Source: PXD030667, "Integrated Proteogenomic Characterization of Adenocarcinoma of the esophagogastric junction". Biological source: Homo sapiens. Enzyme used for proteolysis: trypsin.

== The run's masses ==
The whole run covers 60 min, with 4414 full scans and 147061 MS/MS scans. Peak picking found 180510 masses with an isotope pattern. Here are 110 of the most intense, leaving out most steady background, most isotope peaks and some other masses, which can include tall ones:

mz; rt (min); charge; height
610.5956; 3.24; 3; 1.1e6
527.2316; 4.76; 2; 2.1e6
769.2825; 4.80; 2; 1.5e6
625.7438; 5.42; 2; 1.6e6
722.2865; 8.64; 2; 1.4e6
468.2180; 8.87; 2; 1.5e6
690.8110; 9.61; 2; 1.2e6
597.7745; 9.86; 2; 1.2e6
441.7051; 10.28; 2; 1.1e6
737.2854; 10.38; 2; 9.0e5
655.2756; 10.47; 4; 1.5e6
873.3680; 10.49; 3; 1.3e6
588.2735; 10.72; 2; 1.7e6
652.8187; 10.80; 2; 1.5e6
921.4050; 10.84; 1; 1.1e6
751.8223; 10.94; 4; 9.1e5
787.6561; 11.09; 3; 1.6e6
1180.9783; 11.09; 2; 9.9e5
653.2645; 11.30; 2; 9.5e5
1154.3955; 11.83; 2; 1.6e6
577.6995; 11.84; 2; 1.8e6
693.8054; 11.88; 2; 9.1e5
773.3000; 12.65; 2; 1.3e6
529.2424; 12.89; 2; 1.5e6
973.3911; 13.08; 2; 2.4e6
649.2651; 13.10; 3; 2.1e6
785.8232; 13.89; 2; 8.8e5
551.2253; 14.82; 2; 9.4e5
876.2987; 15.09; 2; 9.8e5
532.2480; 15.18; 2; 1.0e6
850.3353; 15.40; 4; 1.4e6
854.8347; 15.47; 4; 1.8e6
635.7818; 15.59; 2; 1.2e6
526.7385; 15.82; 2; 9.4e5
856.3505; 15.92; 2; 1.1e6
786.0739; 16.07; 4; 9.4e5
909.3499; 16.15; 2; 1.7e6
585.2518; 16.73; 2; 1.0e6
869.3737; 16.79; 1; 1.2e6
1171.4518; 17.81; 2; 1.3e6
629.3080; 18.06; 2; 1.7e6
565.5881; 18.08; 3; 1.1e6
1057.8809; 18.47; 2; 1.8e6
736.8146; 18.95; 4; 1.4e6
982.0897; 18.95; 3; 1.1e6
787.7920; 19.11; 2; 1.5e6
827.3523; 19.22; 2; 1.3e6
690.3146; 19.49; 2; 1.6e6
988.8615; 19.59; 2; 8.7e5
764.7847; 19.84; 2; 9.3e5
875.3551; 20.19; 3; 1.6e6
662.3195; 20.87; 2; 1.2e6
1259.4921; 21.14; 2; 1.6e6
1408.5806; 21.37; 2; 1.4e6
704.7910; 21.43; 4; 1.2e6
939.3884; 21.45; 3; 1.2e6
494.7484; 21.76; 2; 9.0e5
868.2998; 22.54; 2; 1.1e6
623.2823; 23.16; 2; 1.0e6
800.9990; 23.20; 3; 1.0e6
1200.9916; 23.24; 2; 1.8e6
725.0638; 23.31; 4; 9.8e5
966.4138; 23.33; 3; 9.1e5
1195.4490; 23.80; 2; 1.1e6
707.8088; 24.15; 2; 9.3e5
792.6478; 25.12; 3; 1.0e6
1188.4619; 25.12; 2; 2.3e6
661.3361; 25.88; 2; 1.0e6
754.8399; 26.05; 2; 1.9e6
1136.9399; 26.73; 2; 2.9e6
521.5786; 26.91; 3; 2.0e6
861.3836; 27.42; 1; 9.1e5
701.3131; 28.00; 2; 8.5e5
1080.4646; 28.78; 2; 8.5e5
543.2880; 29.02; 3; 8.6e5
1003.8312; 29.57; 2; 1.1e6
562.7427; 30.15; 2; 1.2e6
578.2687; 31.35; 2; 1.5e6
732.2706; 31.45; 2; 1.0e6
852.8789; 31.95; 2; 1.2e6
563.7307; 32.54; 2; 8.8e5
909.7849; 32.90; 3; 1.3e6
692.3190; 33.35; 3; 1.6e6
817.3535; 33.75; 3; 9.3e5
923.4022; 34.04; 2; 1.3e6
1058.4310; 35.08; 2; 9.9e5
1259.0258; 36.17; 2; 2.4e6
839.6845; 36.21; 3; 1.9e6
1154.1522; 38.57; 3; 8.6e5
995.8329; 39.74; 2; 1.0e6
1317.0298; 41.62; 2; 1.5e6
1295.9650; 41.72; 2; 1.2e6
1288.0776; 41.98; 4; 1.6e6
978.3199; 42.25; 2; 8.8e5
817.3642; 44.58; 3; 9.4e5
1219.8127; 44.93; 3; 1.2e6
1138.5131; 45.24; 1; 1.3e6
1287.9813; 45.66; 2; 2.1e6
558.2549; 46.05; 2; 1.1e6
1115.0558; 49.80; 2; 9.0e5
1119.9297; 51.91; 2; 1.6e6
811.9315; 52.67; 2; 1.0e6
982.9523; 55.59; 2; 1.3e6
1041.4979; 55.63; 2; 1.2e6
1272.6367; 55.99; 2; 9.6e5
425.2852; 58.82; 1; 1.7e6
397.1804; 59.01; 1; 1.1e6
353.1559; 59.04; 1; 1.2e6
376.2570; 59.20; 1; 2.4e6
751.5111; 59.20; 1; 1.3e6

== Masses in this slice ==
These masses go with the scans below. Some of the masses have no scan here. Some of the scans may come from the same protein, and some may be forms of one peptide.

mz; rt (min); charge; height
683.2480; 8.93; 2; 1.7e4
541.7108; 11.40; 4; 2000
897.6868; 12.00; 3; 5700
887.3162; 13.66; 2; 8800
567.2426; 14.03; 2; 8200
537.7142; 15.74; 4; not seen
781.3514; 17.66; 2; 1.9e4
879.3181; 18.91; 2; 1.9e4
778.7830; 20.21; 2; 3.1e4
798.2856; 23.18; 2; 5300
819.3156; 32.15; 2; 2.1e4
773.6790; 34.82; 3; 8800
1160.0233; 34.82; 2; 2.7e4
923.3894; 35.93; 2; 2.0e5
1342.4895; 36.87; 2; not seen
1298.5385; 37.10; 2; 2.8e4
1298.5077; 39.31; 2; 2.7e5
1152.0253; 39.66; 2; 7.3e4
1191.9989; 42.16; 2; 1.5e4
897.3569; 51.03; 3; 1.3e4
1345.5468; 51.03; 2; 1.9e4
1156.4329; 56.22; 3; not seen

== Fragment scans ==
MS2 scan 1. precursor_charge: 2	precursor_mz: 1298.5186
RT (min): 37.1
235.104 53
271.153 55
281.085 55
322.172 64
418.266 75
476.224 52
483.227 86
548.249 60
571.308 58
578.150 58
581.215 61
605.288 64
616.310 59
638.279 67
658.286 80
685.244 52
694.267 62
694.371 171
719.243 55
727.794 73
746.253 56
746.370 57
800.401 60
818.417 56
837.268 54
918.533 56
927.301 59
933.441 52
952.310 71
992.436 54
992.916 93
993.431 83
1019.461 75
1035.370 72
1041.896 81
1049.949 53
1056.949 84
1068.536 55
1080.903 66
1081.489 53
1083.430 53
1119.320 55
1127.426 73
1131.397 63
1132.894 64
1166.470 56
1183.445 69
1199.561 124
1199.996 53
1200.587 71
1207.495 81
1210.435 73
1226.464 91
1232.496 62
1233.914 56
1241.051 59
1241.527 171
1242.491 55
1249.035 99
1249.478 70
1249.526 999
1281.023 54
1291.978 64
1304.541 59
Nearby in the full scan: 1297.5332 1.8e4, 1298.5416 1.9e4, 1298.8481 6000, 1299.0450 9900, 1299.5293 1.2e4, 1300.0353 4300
Possible identities:
1) NRPDYVS(ph)EEEEDDEDFETAVK [possible, 50%]
2) NRPDY(ph)VSEEEEDDEDFETAVK [unlikely, 10%]
3) anything else [possible, 40%]
Positional isomers that this scan does not fully resolve.
Source protein: E3 SUMO-protein ligase RanBP2 (RANBP2, P49792), if the peptide is right
Interpreted peaks (best match): 271.15 -> b2; 418.27 -> y4; 483.23 -> b4; 694.37 -> y6; 1080.90 -> b17-H2O++; 1131.40 -> b18-H2O++; 1232.50 -> y20-H2O++; 1249.53 -> precursor-H3PO4++

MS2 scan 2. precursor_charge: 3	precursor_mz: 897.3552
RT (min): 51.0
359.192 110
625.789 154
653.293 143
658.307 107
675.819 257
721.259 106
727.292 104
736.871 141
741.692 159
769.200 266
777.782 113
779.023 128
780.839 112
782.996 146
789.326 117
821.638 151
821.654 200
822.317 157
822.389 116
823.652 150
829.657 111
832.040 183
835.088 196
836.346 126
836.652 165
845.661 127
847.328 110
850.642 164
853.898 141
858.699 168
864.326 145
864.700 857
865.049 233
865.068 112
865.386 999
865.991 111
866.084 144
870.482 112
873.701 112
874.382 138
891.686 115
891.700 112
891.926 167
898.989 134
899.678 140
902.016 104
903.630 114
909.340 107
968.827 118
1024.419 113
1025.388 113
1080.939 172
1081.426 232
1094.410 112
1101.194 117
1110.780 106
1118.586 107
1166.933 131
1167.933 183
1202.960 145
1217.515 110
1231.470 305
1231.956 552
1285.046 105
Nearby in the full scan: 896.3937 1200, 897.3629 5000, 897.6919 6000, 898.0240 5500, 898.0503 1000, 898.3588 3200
Possible identities:
1) VGEDEDGS(ph)DEEVVHNEDIHFEPI [possible, 50%]
2) anything else [possible, 50%]
Source protein: E3 SUMO-protein ligase RanBP2 (RANBP2, P49792), if the peptide is right
Interpreted peaks: 625.79 -> y10++; 853.90 -> y14++; 864.70 -> precursor-H3PO4+++; 891.69 -> precursor-NH3+++; 1080.94 -> y18++; 1166.93 -> b20++; 1202.96 -> y20++; 1231.47 -> b21++

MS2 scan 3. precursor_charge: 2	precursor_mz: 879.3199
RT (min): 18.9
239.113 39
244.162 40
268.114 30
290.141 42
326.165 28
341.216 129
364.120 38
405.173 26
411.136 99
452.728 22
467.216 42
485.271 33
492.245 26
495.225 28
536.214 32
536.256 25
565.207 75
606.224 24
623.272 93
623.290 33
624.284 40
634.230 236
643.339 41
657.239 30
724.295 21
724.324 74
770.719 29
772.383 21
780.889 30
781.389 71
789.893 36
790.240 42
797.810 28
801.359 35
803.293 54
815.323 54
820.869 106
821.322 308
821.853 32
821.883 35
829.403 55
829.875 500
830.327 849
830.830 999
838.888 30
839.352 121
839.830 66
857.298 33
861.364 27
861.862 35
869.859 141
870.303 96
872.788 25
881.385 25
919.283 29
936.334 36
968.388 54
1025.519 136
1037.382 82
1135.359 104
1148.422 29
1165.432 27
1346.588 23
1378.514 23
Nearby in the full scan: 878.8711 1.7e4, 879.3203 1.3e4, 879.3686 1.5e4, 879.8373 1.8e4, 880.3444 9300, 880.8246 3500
Possible identities:
1) HEDLQTDES(ph)SMDDR [likely, 65%]
2) HEDLQTDESS(ph)MDDR [unlikely, 35%]
Positional isomers that this scan does not fully resolve.
Source protein: Ran-binding protein 10 (RANBP10, Q6VN20)
Interpreted peaks (best match): 239.11 -> a2; 290.14 -> y2; 364.12 -> b3-H2O; 405.17 -> y3; 495.23 -> b4; 536.21 -> y4; 606.22 -> y5-NH3; 623.27 -> b5; 724.32 -> b6; 790.24 -> y6; 821.32 -> y7-H3PO4; 830.33 -> precursor-H3PO4++; 830.83 -> precursor-H3PO4++ isotope; 839.35 -> b7; 870.30 -> precursor-H2O++; 919.28 -> y7; 936.33 -> y8-H3PO4; 968.39 -> b8; 1037.38 -> y9-H3PO4; 1135.36 -> y9; 1165.43 -> y10-H3PO4

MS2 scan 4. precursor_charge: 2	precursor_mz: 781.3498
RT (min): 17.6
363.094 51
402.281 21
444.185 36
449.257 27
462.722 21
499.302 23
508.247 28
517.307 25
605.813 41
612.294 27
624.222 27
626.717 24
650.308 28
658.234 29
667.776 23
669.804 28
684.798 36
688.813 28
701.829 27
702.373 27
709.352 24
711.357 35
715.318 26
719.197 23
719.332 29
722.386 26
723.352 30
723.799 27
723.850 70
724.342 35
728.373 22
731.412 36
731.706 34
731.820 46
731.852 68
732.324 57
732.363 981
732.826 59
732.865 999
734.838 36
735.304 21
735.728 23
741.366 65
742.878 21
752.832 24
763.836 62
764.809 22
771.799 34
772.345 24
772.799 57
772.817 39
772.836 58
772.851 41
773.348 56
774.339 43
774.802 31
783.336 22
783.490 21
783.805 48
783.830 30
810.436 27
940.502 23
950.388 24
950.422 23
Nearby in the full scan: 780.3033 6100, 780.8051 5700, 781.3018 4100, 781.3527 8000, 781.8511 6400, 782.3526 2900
Possible identities:
1) NAS(ph)RDQVVYGSGTK [confident, 98%]
Source protein: Voltage-gated chloride channel TMC4 (TMC4, Q7Z404)
Interpreted peaks: 508.25 -> b9-H3PO4++; 612.29 -> y6; 624.22 -> b5; 688.81 -> y12++; 711.36 -> y7; 715.32 -> y13-H2O++; 724.34 -> y13++; 732.36 -> precursor-H3PO4++; 732.87 -> precursor-H3PO4++ isotope; 772.35 -> precursor-H2O++; 772.84 -> precursor-NH3++; 810.44 -> y8; 950.42 -> b8

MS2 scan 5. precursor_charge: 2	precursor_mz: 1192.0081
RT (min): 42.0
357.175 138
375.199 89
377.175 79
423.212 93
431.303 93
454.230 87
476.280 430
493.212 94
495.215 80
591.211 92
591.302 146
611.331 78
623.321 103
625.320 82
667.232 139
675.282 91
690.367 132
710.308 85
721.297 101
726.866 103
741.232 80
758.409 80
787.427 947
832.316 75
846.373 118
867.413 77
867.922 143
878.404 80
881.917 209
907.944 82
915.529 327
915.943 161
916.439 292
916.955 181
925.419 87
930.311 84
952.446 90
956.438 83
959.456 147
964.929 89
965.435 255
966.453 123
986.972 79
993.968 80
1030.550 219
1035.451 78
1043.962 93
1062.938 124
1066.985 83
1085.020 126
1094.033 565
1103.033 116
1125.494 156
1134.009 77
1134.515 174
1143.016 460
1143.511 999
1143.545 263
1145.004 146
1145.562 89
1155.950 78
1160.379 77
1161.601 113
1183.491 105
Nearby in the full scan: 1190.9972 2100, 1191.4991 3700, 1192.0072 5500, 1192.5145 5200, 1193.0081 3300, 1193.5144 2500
Possible identities:
1) SISS(ph)PSVSS(ph)ETMDKPVDLSTR [unlikely, 15%]
2) SISS(ph)PS(ph)VSSETMDKPVDLSTR [unlikely, 10%]
3) S(ph)ISSPS(ph)VSSETMDKPVDLSTR [unlikely, 10%]
4) SISS(ph)PSVSSET(ph)MDKPVDLSTR [unlikely, 10%]
5) anything else [possible, 55%]
Positional isomers that this scan does not fully resolve.
Source protein: E3 SUMO-protein ligase RanBP2 (RANBP2, P49792), if the peptide is right
Interpreted peaks (best match): 357.18 -> b4-H3PO4; 454.23 -> b5-H3PO4; 476.28 -> y4; 591.30 -> y5; 623.32 -> y11-NH3++; 667.23 -> int. PSVSS(ph)E; 690.37 -> y6; 787.43 -> y7; 867.41 -> y16-H3PO4++; 915.53 -> y8; 915.94 -> y17-H3PO4++; 916.44 -> y17-H3PO4++ isotope; 956.44 -> y17-NH3++; 964.93 -> y17++; 1030.55 -> y9; 1143.02 -> precursor-H3PO4++; 1143.51 -> precursor-H3PO4++ isotope; 1161.60 -> y10; 1183.49 -> precursor-NH3++

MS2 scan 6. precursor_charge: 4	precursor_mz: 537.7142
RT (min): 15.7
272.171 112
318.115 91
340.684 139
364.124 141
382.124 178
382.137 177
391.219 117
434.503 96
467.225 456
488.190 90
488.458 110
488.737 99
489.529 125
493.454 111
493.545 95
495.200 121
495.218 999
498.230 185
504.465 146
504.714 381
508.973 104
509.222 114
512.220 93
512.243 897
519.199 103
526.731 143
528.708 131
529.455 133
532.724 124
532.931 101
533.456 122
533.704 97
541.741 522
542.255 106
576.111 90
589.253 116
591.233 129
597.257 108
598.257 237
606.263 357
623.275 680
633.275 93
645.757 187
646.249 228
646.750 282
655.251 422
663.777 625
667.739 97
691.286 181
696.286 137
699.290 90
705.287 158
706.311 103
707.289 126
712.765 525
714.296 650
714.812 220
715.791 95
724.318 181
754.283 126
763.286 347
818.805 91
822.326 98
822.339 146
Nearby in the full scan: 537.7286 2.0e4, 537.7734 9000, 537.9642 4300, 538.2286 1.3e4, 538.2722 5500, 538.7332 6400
Possible identities:
1) HEDLQTDESS(ph)MDDRHPR [probable, 90%]
2) HEDLQTDES(ph)SMDDRHPR [unlikely, 10%]
Positional isomers that this scan does not fully resolve.
Source protein: Ran-binding protein 10 (RANBP10, Q6VN20)
Interpreted peaks (best match): 272.17 -> y2; 340.68 -> y5++; 364.12 -> b3-H2O; 382.14 -> b3; 391.22 -> y3-H2O; 467.23 -> a4; 495.22 -> b4; 498.23 -> y8-H3PO4++; 533.46 -> precursor-NH3++++; 533.70 -> precursor-NH3++++ isotope; 541.74 -> y9-H3PO4++; 623.28 -> b5; 646.25 -> y10-H2O++; 646.75 -> y10-NH3++; 655.25 -> y10++; 663.78 -> y11-H3PO4++; 706.31 -> b6-H2O; 707.29 -> b6-NH3; 712.77 -> y11++; 714.30 -> y12-H3PO4++; 724.32 -> b6; 754.28 -> y12-H2O++; 763.29 -> y12++; 818.81 -> y13-NH3++; 822.33 -> b7-NH3

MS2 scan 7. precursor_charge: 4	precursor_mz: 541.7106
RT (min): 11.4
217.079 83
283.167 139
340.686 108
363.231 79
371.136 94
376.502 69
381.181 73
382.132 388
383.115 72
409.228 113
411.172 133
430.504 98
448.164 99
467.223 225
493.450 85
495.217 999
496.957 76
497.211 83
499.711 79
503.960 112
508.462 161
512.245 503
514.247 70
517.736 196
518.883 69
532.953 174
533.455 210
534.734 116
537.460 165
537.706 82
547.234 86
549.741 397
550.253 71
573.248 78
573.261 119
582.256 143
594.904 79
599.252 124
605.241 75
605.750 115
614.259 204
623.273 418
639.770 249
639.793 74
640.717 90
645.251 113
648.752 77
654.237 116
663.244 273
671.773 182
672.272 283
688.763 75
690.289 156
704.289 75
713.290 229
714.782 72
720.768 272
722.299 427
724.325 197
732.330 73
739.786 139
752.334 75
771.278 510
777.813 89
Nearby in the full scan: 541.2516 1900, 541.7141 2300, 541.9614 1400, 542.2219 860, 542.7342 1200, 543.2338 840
Compared with scan 6, the neutral mass is about 15.99 Da heavier. Recurring here: that scan's b3, b4, b5 and b6. Shifted by that mass, divided by the ion's charge: scan 6's y10++ to 663.24, y11++ to 720.77, y12++ to 771.28.
Possible identities:
1) HEDLQTDESS(ph)M(ox)DDRHPR [possible, 55%]
2) HEDLQTDES(ph)SM(ox)DDRHPR [possible, 45%]
Positional isomers that this scan does not fully resolve.
Source protein: Ran-binding protein 10 (RANBP10, Q6VN20)
Interpreted peaks (best match): 217.08 -> int. TD; 283.17 -> y4++; 382.13 -> b3; 409.23 -> y3; 411.17 -> b7-H2O++; 467.22 -> a4; 495.22 -> b4; 537.46 -> precursor-NH3++++; 537.71 -> precursor-NH3++++ isotope; 549.74 -> y9-H3PO4++; 594.90 -> y14+++; 614.26 -> y10-H3PO4++; 623.27 -> b5; 654.24 -> y10-H2O++; 663.24 -> y10++; 671.77 -> y11-H3PO4++; 672.27 -> y11-H3PO4++ isotope; 688.76 -> y11-CH4SO++; 720.77 -> y11++; 722.30 -> y12-H3PO4++; 724.33 -> b6; 771.28 -> y12++

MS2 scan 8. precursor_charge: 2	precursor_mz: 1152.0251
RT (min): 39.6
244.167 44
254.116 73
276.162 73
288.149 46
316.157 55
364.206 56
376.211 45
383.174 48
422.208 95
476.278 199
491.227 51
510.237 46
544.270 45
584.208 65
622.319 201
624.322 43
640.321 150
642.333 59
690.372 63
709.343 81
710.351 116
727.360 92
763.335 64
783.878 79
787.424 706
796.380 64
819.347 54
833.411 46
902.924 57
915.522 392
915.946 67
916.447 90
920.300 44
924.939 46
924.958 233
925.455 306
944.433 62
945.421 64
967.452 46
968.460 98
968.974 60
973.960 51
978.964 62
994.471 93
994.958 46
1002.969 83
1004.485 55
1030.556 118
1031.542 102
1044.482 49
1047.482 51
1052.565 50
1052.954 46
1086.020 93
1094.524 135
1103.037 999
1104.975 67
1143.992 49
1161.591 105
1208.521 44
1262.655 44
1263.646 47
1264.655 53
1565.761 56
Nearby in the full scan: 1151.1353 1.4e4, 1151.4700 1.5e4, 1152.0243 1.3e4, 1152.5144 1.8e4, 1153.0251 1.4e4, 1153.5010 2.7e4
Possible identities:
1) SISS(ph)PSVSSETMDKPVDLSTR [unlikely, 35%]
2) S(ph)ISSPSVSSETMDKPVDLSTR [unlikely, 35%]
3) SIS(ph)SPSVSSETMDKPVDLSTR [unlikely, 15%]
Positional isomers that this scan does not fully resolve.
Source protein: E3 SUMO-protein ligase RanBP2 (RANBP2, P49792)
Interpreted peaks (best match): 276.16 -> y2; 476.28 -> y4; 640.32 -> b7-H3PO4; 690.37 -> y6; 727.36 -> b8-H3PO4; 787.42 -> y7; 915.52 -> y8; 915.95 -> y17-H2O++; 916.45 -> y17-NH3++; 924.96 -> y17++; 925.46 -> y17++ isotope; 1002.97 -> y19-H3PO4++; 1030.56 -> y9; 1044.48 -> b11-H3PO4; 1103.04 -> precursor-H3PO4++; 1161.59 -> y10; 1262.66 -> y11; 1565.76 -> y14

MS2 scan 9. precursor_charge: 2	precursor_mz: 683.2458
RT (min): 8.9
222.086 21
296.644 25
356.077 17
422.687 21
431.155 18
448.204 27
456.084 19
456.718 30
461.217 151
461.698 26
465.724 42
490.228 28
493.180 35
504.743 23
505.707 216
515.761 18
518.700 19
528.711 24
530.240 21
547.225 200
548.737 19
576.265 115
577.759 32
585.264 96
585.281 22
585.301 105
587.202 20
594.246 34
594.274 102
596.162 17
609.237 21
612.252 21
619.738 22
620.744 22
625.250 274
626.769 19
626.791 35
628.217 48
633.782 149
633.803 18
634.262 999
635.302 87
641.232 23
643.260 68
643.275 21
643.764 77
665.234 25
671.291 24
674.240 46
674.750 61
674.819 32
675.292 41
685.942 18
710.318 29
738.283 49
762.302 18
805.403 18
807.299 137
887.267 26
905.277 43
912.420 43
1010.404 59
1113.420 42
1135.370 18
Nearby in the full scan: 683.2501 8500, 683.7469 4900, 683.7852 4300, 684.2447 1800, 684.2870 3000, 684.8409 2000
Possible identities:
1) SST(ph)PRES(ph)PC(cam)GK [probable, 95%]
Source protein: E3 SUMO-protein ligase RanBP2 (RANBP2, P49792) (or a close relative)
Interpreted peaks: 456.72 -> y8-H3PO4++; 461.22 -> y4; 505.71 -> y8++; 530.24 -> y5-H3PO4; 547.23 -> y9-H3PO4++; 609.24 -> b5; 628.22 -> y5; 634.26 -> precursor-H3PO4++; 674.24 -> precursor-H2O++; 738.28 -> b6; 807.30 -> b7-H3PO4; 887.27 -> b7-H2O; 905.28 -> b7; 1010.40 -> y8

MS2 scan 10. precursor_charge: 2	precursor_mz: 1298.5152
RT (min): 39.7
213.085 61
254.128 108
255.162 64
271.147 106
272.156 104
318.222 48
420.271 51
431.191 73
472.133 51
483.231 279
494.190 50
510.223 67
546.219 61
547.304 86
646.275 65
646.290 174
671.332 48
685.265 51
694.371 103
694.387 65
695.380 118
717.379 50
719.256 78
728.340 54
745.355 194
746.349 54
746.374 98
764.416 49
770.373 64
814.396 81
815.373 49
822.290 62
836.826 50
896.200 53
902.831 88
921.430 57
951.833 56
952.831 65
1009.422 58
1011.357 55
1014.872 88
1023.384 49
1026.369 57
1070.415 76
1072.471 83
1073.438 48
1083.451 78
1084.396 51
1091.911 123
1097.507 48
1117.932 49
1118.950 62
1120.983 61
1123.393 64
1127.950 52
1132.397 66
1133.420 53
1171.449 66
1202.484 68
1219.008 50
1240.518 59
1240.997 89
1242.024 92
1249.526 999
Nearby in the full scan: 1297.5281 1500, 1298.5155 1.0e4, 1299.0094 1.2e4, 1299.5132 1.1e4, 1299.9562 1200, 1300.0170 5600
Possible identities:
1) NRPDYVS(ph)EEEEDDEDFETAVK [probable, 90%]
Source protein: E3 SUMO-protein ligase RanBP2 (RANBP2, P49792)
Interpreted peaks: 213.09 -> int. PD; 271.15 -> b2; 272.16 -> int. TAV; 483.23 -> b4; 547.30 -> y5; 646.29 -> b5; 694.37 -> y6; 728.34 -> b6-NH3; 745.36 -> b6; 902.83 -> b15-H3PO4++; 951.83 -> b15++; 1023.38 -> b8-H2O; 1072.47 -> b9-H3PO4; 1249.53 -> precursor-H3PO4++

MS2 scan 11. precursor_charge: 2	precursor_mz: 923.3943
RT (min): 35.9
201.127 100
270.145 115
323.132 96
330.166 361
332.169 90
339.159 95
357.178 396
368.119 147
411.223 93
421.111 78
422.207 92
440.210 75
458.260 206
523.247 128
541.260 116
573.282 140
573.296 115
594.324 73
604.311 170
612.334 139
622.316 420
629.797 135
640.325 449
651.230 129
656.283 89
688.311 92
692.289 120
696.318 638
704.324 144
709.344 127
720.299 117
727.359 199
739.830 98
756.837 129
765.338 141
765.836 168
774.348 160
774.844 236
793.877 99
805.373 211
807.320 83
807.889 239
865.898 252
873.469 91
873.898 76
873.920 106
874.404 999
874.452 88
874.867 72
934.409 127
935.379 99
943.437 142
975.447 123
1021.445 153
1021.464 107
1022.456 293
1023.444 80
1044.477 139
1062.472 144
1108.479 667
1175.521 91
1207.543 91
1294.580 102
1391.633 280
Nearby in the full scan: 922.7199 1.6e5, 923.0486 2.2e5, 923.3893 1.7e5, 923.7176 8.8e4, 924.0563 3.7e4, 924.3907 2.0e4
Possible identities:
1) SIS(ph)SPSVSSETMDKPVD [likely, 70%]
2) S(ph)ISSPSVSSETMDKPVD [unlikely, 20%]
3) SISS(ph)PSVSSETMDKPVD [unlikely, 5%]
Positional isomers that this scan does not fully resolve.
Source protein: E3 SUMO-protein ligase RanBP2 (RANBP2, P49792)
Interpreted peaks (best match): 270.15 -> b3-H3PO4; 330.17 -> y3; 357.18 -> b4-H3PO4; 368.12 -> b3; 458.26 -> y4; 541.26 -> b6-H3PO4; 573.28 -> y5; 640.33 -> b7-H3PO4; 696.32 -> y13++; 704.32 -> y6; 720.30 -> b7-H2O; 727.36 -> b8-H3PO4; 739.83 -> y14++; 774.35 -> y15-H3PO4++; 774.84 -> y15-H3PO4++ isotope; 805.37 -> y7; 807.32 -> b8-H2O; 807.89 -> b16-H3PO4++; 874.40 -> precursor-H3PO4++; 934.41 -> y8; 943.44 -> b10-H3PO4; 1021.45 -> y9; 1044.48 -> b11-H3PO4; 1108.48 -> y10; 1175.52 -> b12-H3PO4; 1207.54 -> y11; 1294.58 -> y12; 1391.63 -> y13

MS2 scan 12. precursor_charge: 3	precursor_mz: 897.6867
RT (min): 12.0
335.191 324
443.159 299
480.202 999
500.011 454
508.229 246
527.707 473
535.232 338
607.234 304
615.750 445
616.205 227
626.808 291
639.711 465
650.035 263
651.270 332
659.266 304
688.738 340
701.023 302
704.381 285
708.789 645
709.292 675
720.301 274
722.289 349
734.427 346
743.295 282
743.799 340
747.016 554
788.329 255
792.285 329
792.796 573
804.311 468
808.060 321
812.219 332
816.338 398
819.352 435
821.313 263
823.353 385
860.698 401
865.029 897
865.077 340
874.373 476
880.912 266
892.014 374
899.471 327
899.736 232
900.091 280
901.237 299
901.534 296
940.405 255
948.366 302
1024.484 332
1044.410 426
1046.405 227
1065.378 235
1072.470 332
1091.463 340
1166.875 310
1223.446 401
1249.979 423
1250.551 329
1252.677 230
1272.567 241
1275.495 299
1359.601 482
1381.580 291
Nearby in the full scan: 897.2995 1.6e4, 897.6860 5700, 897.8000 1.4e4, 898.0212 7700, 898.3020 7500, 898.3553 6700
Possible identities:
1) HGPSSSHMHNTGADS(ph)PSC(cam)SN(deam)GVASTK [possible, 55%]
2) anything else [possible, 45%]
Source protein: Ran-binding protein 10 (RANBP10, Q6VN20), if the peptide is right
Interpreted peaks: 335.19 -> y3; 527.71 -> b10-H2O++; 535.23 -> b6-H2O; 607.23 -> b12-NH3++; 615.75 -> b12++; 651.27 -> b13++; 708.79 -> b14++; 709.29 -> b14++ isotope; 722.29 -> y14-H2O++; 743.30 -> b15-H3PO4++; 743.80 -> b15-H3PO4++ isotope; 792.29 -> b15++; 865.03 -> precursor-H3PO4+++; 892.01 -> precursor-NH3+++; 1065.38 -> b20++; 1091.46 -> y11-NH3; 1275.50 -> y12

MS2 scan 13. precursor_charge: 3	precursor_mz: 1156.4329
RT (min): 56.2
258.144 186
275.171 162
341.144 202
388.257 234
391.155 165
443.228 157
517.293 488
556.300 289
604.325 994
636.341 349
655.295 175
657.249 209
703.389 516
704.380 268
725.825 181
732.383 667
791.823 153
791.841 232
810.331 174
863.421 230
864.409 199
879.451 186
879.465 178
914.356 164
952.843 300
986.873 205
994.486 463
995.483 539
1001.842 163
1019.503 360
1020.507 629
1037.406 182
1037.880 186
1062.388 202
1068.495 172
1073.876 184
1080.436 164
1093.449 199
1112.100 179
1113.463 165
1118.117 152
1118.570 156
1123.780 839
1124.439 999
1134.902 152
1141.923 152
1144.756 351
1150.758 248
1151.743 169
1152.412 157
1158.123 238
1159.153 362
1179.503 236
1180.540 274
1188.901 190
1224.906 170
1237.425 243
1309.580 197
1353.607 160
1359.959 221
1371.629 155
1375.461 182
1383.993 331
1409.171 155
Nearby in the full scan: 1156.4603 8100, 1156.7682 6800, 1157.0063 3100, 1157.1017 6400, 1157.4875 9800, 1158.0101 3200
Possible identities:
1) LPPTFFC(cam)GVC(cam)S(ph)DT(ph)DEDNGN(deam)GEDFQSELQK [possible, 55%]
2) LPPTFFC(cam)GVC(cam)S(ph)DT(ph)DEDN(deam)GNGEDFQSELQK [unlikely, 30%]
3) anything else [unlikely, 15%]
Source protein: E3 SUMO-protein ligase RanBP2 (RANBP2, P49792)
Interpreted peaks (best match): 258.14 -> y2-NH3; 275.17 -> y2; 388.26 -> y3; 443.23 -> int. PPTF; 517.29 -> y4; 604.33 -> y5; 703.39 -> b6; 732.38 -> y6; 863.42 -> b7; 879.45 -> y7; 994.49 -> y8; 995.48 -> y8 isotope; 1019.50 -> b9; 1123.78 -> precursor-H3PO4+++; 1150.76 -> precursor-NH3+++; 1180.54 -> y10; 1224.91 -> y20++

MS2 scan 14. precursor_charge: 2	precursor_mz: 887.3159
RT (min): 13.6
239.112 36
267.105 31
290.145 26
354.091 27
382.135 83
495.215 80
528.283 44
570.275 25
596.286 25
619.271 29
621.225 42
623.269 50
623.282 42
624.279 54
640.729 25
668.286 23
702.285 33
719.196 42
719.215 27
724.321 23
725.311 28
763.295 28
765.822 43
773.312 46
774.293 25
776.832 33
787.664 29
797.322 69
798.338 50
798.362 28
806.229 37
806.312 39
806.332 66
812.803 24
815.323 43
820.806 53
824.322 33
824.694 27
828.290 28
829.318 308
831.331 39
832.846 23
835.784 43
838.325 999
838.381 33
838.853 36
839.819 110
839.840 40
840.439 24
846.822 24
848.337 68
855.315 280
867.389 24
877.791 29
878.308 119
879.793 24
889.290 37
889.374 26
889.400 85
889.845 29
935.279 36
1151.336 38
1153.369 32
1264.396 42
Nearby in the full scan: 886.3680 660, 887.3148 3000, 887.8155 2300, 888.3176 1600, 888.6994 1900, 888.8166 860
Relative to scan 6, this peptide measures about 374.21 Da lighter. The peaks in common include scan 6's b3, b4, b5 and b6.
Possible identities:
1) HEDLQTDESS(ph)M(ox)DDR [probable, 90%]
2) HEDLQTDES(ph)SM(ox)DDR [unlikely, 5%]
Positional isomers that this scan does not fully resolve.
Source protein: Ran-binding protein 10 (RANBP10, Q6VN20)
Interpreted peaks (best match): 239.11 -> a2; 267.11 -> b2; 290.15 -> y2; 382.14 -> b3; 495.22 -> b4; 621.23 -> y5-H3PO4; 623.28 -> b5; 719.22 -> y5; 724.32 -> b6; 806.23 -> y6; 838.33 -> precursor-H3PO4++; 855.32 -> precursor-CH4SO++; 878.31 -> precursor-H2O++; 935.28 -> y7; 1151.34 -> y9

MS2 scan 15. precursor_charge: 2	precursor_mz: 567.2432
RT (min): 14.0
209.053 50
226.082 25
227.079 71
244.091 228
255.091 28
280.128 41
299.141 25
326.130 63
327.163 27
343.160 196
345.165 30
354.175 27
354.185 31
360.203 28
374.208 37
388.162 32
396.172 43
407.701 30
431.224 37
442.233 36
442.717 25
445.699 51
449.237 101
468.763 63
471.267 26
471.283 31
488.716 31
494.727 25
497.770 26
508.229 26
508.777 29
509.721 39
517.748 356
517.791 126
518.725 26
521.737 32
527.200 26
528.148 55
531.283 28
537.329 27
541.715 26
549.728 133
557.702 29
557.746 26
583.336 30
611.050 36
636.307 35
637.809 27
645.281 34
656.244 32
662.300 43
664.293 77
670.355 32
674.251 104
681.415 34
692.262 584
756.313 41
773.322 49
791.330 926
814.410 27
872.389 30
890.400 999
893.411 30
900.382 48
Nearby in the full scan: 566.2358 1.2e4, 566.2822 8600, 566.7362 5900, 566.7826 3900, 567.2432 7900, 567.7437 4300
Possible identities:
1) DQVVY(ph)GSGTK [probable, 90%]
Source protein: Voltage-gated chloride channel TMC4 (TMC4, Q7Z404)
Interpreted peaks: 226.08 -> b2-H2O; 244.09 -> b2; 326.13 -> b3-NH3; 343.16 -> b3; 374.21 -> y4-H2O; 396.17 -> y7++; 431.22 -> y5-H2O; 442.23 -> b4; 445.70 -> y8++; 449.24 -> y5; 674.25 -> y6-H2O; 692.26 -> y6; 773.32 -> y7-H2O; 791.33 -> y7; 872.39 -> y8-H2O; 890.40 -> y8

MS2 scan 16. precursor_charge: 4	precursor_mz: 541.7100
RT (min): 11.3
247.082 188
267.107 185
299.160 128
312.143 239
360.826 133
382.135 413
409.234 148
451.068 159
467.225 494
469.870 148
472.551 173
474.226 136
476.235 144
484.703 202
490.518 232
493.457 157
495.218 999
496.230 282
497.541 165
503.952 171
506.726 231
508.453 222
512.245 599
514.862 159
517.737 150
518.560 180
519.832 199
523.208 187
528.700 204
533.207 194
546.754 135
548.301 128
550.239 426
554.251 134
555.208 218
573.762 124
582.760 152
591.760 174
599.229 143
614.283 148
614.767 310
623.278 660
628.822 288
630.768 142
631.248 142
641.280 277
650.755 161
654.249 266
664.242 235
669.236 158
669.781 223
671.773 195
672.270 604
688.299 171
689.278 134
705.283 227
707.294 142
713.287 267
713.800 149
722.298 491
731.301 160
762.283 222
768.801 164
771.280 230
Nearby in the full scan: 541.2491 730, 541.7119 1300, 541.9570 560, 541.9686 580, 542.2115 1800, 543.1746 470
Against scan 6, the neutral mass is about 15.98 Da heavier. Shared peaks include scan 6's b3, b4 and b5. Moved by the same mass, divided by the ion's charge: that scan's y12++ to 771.28.
Possible identities:
1) HEDLQTDES(ph)SM(ox)DDRHPR [possible, 50%]
2) HEDLQTDESS(ph)M(ox)DDRHPR [unlikely, 35%]
Positional isomers that this scan does not fully resolve.
Source protein: Ran-binding protein 10 (RANBP10, Q6VN20)
Interpreted peaks (best match): 267.11 -> b2; 312.14 -> b5++; 382.14 -> b3; 409.23 -> y3; 467.23 -> a4; 484.70 -> b8++; 495.22 -> b4; 506.73 -> y8-NH3++; 548.30 -> y4-NH3; 623.28 -> b5; 654.25 -> y10-H2O++; 671.77 -> y11-H3PO4++; 707.29 -> b6-NH3; 722.30 -> y12-H3PO4++; 762.28 -> y12-H2O++; 771.28 -> y12++

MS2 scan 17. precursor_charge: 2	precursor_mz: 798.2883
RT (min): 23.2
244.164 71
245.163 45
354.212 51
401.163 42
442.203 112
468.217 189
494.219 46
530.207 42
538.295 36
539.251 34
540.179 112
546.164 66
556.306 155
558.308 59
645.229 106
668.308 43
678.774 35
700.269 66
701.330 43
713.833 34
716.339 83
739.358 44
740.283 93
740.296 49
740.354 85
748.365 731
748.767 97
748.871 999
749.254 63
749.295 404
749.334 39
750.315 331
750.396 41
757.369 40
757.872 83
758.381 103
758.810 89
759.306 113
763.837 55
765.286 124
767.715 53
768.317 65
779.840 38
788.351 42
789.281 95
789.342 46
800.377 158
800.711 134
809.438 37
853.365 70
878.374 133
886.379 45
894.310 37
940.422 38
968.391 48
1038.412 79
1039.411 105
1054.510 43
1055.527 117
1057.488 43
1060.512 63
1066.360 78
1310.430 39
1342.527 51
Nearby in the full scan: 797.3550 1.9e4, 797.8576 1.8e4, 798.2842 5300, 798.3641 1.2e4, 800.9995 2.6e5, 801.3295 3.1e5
Possible identities:
1) VGEDEDGS(ph)DEEVVH [probable, 95%]
Source protein: E3 SUMO-protein ligase RanBP2 (RANBP2, P49792)
Interpreted peaks: 354.21 -> y3; 401.16 -> b4; 530.21 -> b5; 645.23 -> b6; 749.30 -> precursor-H3PO4++; 789.28 -> precursor-H2O++; 853.37 -> y8-H3PO4; 894.31 -> y7; 968.39 -> y9-H3PO4; 1066.36 -> y9; 1310.43 -> y11; 1342.53 -> b13-H3PO4

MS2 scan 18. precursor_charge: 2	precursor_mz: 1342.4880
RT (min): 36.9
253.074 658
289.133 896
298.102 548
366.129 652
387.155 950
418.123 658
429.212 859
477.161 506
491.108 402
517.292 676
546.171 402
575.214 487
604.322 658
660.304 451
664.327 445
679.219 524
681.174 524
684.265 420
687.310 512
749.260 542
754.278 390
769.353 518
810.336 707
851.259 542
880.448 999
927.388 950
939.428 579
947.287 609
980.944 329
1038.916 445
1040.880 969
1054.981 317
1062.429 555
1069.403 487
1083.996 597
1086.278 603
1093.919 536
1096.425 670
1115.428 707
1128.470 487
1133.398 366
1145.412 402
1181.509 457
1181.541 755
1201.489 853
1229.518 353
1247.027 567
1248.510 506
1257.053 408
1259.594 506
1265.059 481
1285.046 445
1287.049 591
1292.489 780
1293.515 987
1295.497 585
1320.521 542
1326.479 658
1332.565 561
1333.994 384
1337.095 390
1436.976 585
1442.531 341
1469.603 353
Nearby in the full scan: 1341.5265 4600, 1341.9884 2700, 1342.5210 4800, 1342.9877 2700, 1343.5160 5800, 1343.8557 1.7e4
Possible identities:
1) C(cam)GVC(cam)SDTDEDNGNGEDFQS(ph)ELQK [possible, 55%]
2) anything else [possible, 45%]
Source protein: E3 SUMO-protein ligase RanBP2 (RANBP2, P49792), if the peptide is right
Interpreted peaks: 289.13 -> a3; 477.16 -> b4; 517.29 -> y4; 546.17 -> b5-H2O; 679.22 -> b6; 1293.52 -> precursor-H3PO4++; 1333.99 -> precursor-NH3++

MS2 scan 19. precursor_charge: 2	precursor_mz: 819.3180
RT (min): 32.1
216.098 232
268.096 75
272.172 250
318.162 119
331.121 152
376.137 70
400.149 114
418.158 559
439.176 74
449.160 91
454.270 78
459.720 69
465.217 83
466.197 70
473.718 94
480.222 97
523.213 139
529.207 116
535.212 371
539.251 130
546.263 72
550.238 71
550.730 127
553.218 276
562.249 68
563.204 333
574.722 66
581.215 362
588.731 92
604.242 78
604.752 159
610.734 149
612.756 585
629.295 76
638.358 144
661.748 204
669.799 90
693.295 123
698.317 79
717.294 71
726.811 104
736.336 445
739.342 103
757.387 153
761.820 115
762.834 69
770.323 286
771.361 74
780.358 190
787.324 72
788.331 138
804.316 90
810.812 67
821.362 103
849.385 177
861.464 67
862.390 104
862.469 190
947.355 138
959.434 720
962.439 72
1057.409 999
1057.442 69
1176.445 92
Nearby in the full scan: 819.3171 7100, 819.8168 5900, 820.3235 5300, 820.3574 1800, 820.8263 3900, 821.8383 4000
Possible identities:
1) SQDSYPGS(ph)PSLS(ph)PR [confident, 98%]
Source protein: Ran-binding protein 10 (RANBP10, Q6VN20)
Interpreted peaks: 216.10 -> b2; 272.17 -> y2; 331.12 -> b3; 400.15 -> b4-H2O; 418.16 -> b4; 439.18 -> y3; 454.27 -> y4-H3PO4; 480.22 -> y9-H3PO4++; 529.21 -> y9++; 563.20 -> b5-H2O; 581.22 -> b5; 610.73 -> y10++; 638.36 -> y6-H3PO4; 717.29 -> b7-H2O; 726.81 -> y13-H3PO4++; 736.34 -> y6; 770.32 -> precursor-H3PO4++; 804.32 -> b8-H3PO4; 810.81 -> precursor-NH3++; 862.39 -> y8-H3PO4; 959.43 -> y9-H3PO4; 1057.41 -> y9

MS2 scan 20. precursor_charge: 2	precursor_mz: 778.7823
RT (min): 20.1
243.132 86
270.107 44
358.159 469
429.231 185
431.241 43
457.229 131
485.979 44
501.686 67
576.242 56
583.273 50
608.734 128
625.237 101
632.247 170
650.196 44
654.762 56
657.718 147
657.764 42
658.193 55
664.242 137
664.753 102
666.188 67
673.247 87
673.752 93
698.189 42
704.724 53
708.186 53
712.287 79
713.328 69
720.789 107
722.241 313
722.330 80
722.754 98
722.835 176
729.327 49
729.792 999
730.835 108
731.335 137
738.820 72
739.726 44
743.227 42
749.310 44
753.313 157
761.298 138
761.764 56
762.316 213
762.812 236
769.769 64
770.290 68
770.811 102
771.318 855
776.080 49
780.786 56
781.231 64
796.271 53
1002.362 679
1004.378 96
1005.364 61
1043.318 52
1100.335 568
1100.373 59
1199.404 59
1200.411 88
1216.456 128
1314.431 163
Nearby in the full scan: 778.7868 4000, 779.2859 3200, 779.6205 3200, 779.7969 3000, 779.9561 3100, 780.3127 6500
Possible identities: no confident match

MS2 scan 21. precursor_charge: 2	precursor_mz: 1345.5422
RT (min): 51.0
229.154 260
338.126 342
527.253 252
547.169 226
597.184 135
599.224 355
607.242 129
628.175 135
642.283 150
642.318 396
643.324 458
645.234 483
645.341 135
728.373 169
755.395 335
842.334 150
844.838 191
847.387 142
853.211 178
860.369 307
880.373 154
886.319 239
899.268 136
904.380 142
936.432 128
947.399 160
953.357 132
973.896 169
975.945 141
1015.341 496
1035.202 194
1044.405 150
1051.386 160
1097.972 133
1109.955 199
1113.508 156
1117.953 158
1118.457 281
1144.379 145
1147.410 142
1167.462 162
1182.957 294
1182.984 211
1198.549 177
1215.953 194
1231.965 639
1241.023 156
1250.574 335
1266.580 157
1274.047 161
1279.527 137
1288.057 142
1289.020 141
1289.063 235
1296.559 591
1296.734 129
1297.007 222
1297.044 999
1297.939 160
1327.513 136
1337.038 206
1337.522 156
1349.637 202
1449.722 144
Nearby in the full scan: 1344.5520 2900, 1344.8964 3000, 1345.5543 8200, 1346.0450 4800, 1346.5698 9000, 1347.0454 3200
Possible identities:
1) VGEDEDGS(ph)DEEVVHNEDIHFEPI [confident, 99%]
Source protein: E3 SUMO-protein ligase RanBP2 (RANBP2, P49792)
Interpreted peaks: 229.15 -> y2; 527.25 -> int. IHFE; 642.32 -> y5; 645.23 -> b6; 755.40 -> y6; 886.32 -> b9-H3PO4; 1015.34 -> b10-H3PO4; 1044.41 -> b19-H3PO4++; 1113.51 -> y9; 1117.95 -> b20-H3PO4++; 1118.46 -> b20-H3PO4++ isotope; 1144.38 -> b11-H3PO4; 1250.57 -> y10; 1296.56 -> precursor-H3PO4++; 1337.04 -> precursor-NH3++; 1349.64 -> y11

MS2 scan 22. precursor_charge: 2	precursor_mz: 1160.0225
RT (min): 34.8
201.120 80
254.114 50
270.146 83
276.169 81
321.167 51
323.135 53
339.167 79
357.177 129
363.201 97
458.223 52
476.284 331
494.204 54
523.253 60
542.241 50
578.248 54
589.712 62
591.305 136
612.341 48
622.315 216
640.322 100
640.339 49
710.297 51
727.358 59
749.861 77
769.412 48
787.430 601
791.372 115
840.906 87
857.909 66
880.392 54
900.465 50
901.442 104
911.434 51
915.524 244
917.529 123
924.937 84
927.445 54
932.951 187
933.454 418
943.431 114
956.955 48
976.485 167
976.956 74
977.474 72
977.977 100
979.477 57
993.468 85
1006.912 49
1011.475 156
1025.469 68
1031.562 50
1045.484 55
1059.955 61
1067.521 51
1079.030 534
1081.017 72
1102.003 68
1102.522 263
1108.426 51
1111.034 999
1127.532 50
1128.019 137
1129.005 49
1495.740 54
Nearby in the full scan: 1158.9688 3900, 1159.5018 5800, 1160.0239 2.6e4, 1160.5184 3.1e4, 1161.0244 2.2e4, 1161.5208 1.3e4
Possible identities:
1) SISS(ph)PSVSSETM(ox)DKPVDLSTR [probable, 85%]
2) SIS(ph)SPSVSSETM(ox)DKPVDLSTR [unlikely, 10%]
Positional isomers that this scan does not fully resolve.
Source protein: E3 SUMO-protein ligase RanBP2 (RANBP2, P49792)
Interpreted peaks (best match): 201.12 -> b2; 270.15 -> b3-H2O; 276.17 -> y2; 357.18 -> b4-H3PO4; 363.20 -> y3; 458.22 -> int. PSVSS; 476.28 -> y4; 591.31 -> y5; 640.32 -> b7-H3PO4; 727.36 -> b8-H3PO4; 769.41 -> y7-H2O; 787.43 -> y7; 791.37 -> y14++; 840.91 -> y15++; 915.52 -> y8; 932.95 -> y17++; 943.43 -> b10-H3PO4; 1059.96 -> y19++; 1067.52 -> y20-H3PO4++; 1111.03 -> precursor-H3PO4++; 1128.02 -> precursor-CH4SO++

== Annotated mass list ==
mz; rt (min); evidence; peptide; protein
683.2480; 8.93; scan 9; SST(ph)PRES(ph)PC(cam)GK; RANBP2 (or a close relative)
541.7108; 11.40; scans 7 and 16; HEDLQTDESS(ph)M(ox)DDRHPR (site uncertain); RANBP10
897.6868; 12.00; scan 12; HGPSSSHMHNTGADS(ph)PSC(cam)SN(deam)GVASTK (uncertain); RANBP10, if the peptide is right
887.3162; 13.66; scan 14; HEDLQTDESS(ph)M(ox)DDR (site uncertain); RANBP10
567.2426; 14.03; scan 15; DQVVY(ph)GSGTK; TMC4
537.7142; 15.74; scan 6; HEDLQTDESS(ph)MDDRHPR (site uncertain); RANBP10
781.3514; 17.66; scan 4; NAS(ph)RDQVVYGSGTK; TMC4
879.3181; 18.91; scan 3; HEDLQTDES(ph)SMDDR (site uncertain); RANBP10
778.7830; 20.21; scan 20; unknown; -
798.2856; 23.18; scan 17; VGEDEDGS(ph)DEEVVH; RANBP2
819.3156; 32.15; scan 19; SQDSYPGS(ph)PSLS(ph)PR; RANBP10
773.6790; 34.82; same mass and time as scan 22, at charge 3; SISS(ph)PSVSSETM(ox)DKPVDLSTR (site uncertain); RANBP2
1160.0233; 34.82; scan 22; SISS(ph)PSVSSETM(ox)DKPVDLSTR (site uncertain); RANBP2
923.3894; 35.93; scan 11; SIS(ph)SPSVSSETMDKPVD (site uncertain); RANBP2
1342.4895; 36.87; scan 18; C(cam)GVC(cam)SDTDEDNGNGEDFQS(ph)ELQK (uncertain); RANBP2, if the peptide is right
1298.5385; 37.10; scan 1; NRPDYVS(ph)EEEEDDEDFETAVK (only a guess); RANBP2, if the peptide is right
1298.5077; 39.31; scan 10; NRPDYVS(ph)EEEEDDEDFETAVK; RANBP2
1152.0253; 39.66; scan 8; SISS(ph)PSVSSETMDKPVDLSTR (site uncertain); RANBP2
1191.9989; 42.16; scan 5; SISS(ph)PSVSS(ph)ETMDKPVDLSTR (only a guess); RANBP2, if the peptide is right
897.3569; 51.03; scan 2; VGEDEDGS(ph)DEEVVHNEDIHFEPI (uncertain); RANBP2, if the peptide is right
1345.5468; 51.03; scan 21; VGEDEDGS(ph)DEEVVHNEDIHFEPI; RANBP2
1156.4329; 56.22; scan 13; LPPTFFC(cam)GVC(cam)S(ph)DT(ph)DEDNGN(deam)GEDFQSELQK (uncertain); RANBP2

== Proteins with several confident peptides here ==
- Scans 3, 6, 7, 14, 16 and 19: 3 peptides of Ran-binding protein 10 (RANBP10, Q6VN20). These scans cover residues 358-371 and 481-497 of its 620 residues. Scan 12 may belong here too.
- Scans 4 and 15: 2 peptides of Voltage-gated chloride channel TMC4 (TMC4, Q7Z404). These scans cover residues 107-120 of its 712 residues.
- Scans 8, 9, 10, 11, 13, 17, 21 and 22: 7 peptides of E3 SUMO-protein ligase RanBP2 (RANBP2, P49792). These scans cover residues 2456-2466, 2662-2682, 2731-2759, 2802-2822 and 2893-2915 of its 3224 residues. 1 of the peptides could also come from a close relative. Scans 1, 2, 5 and 18 may belong here too.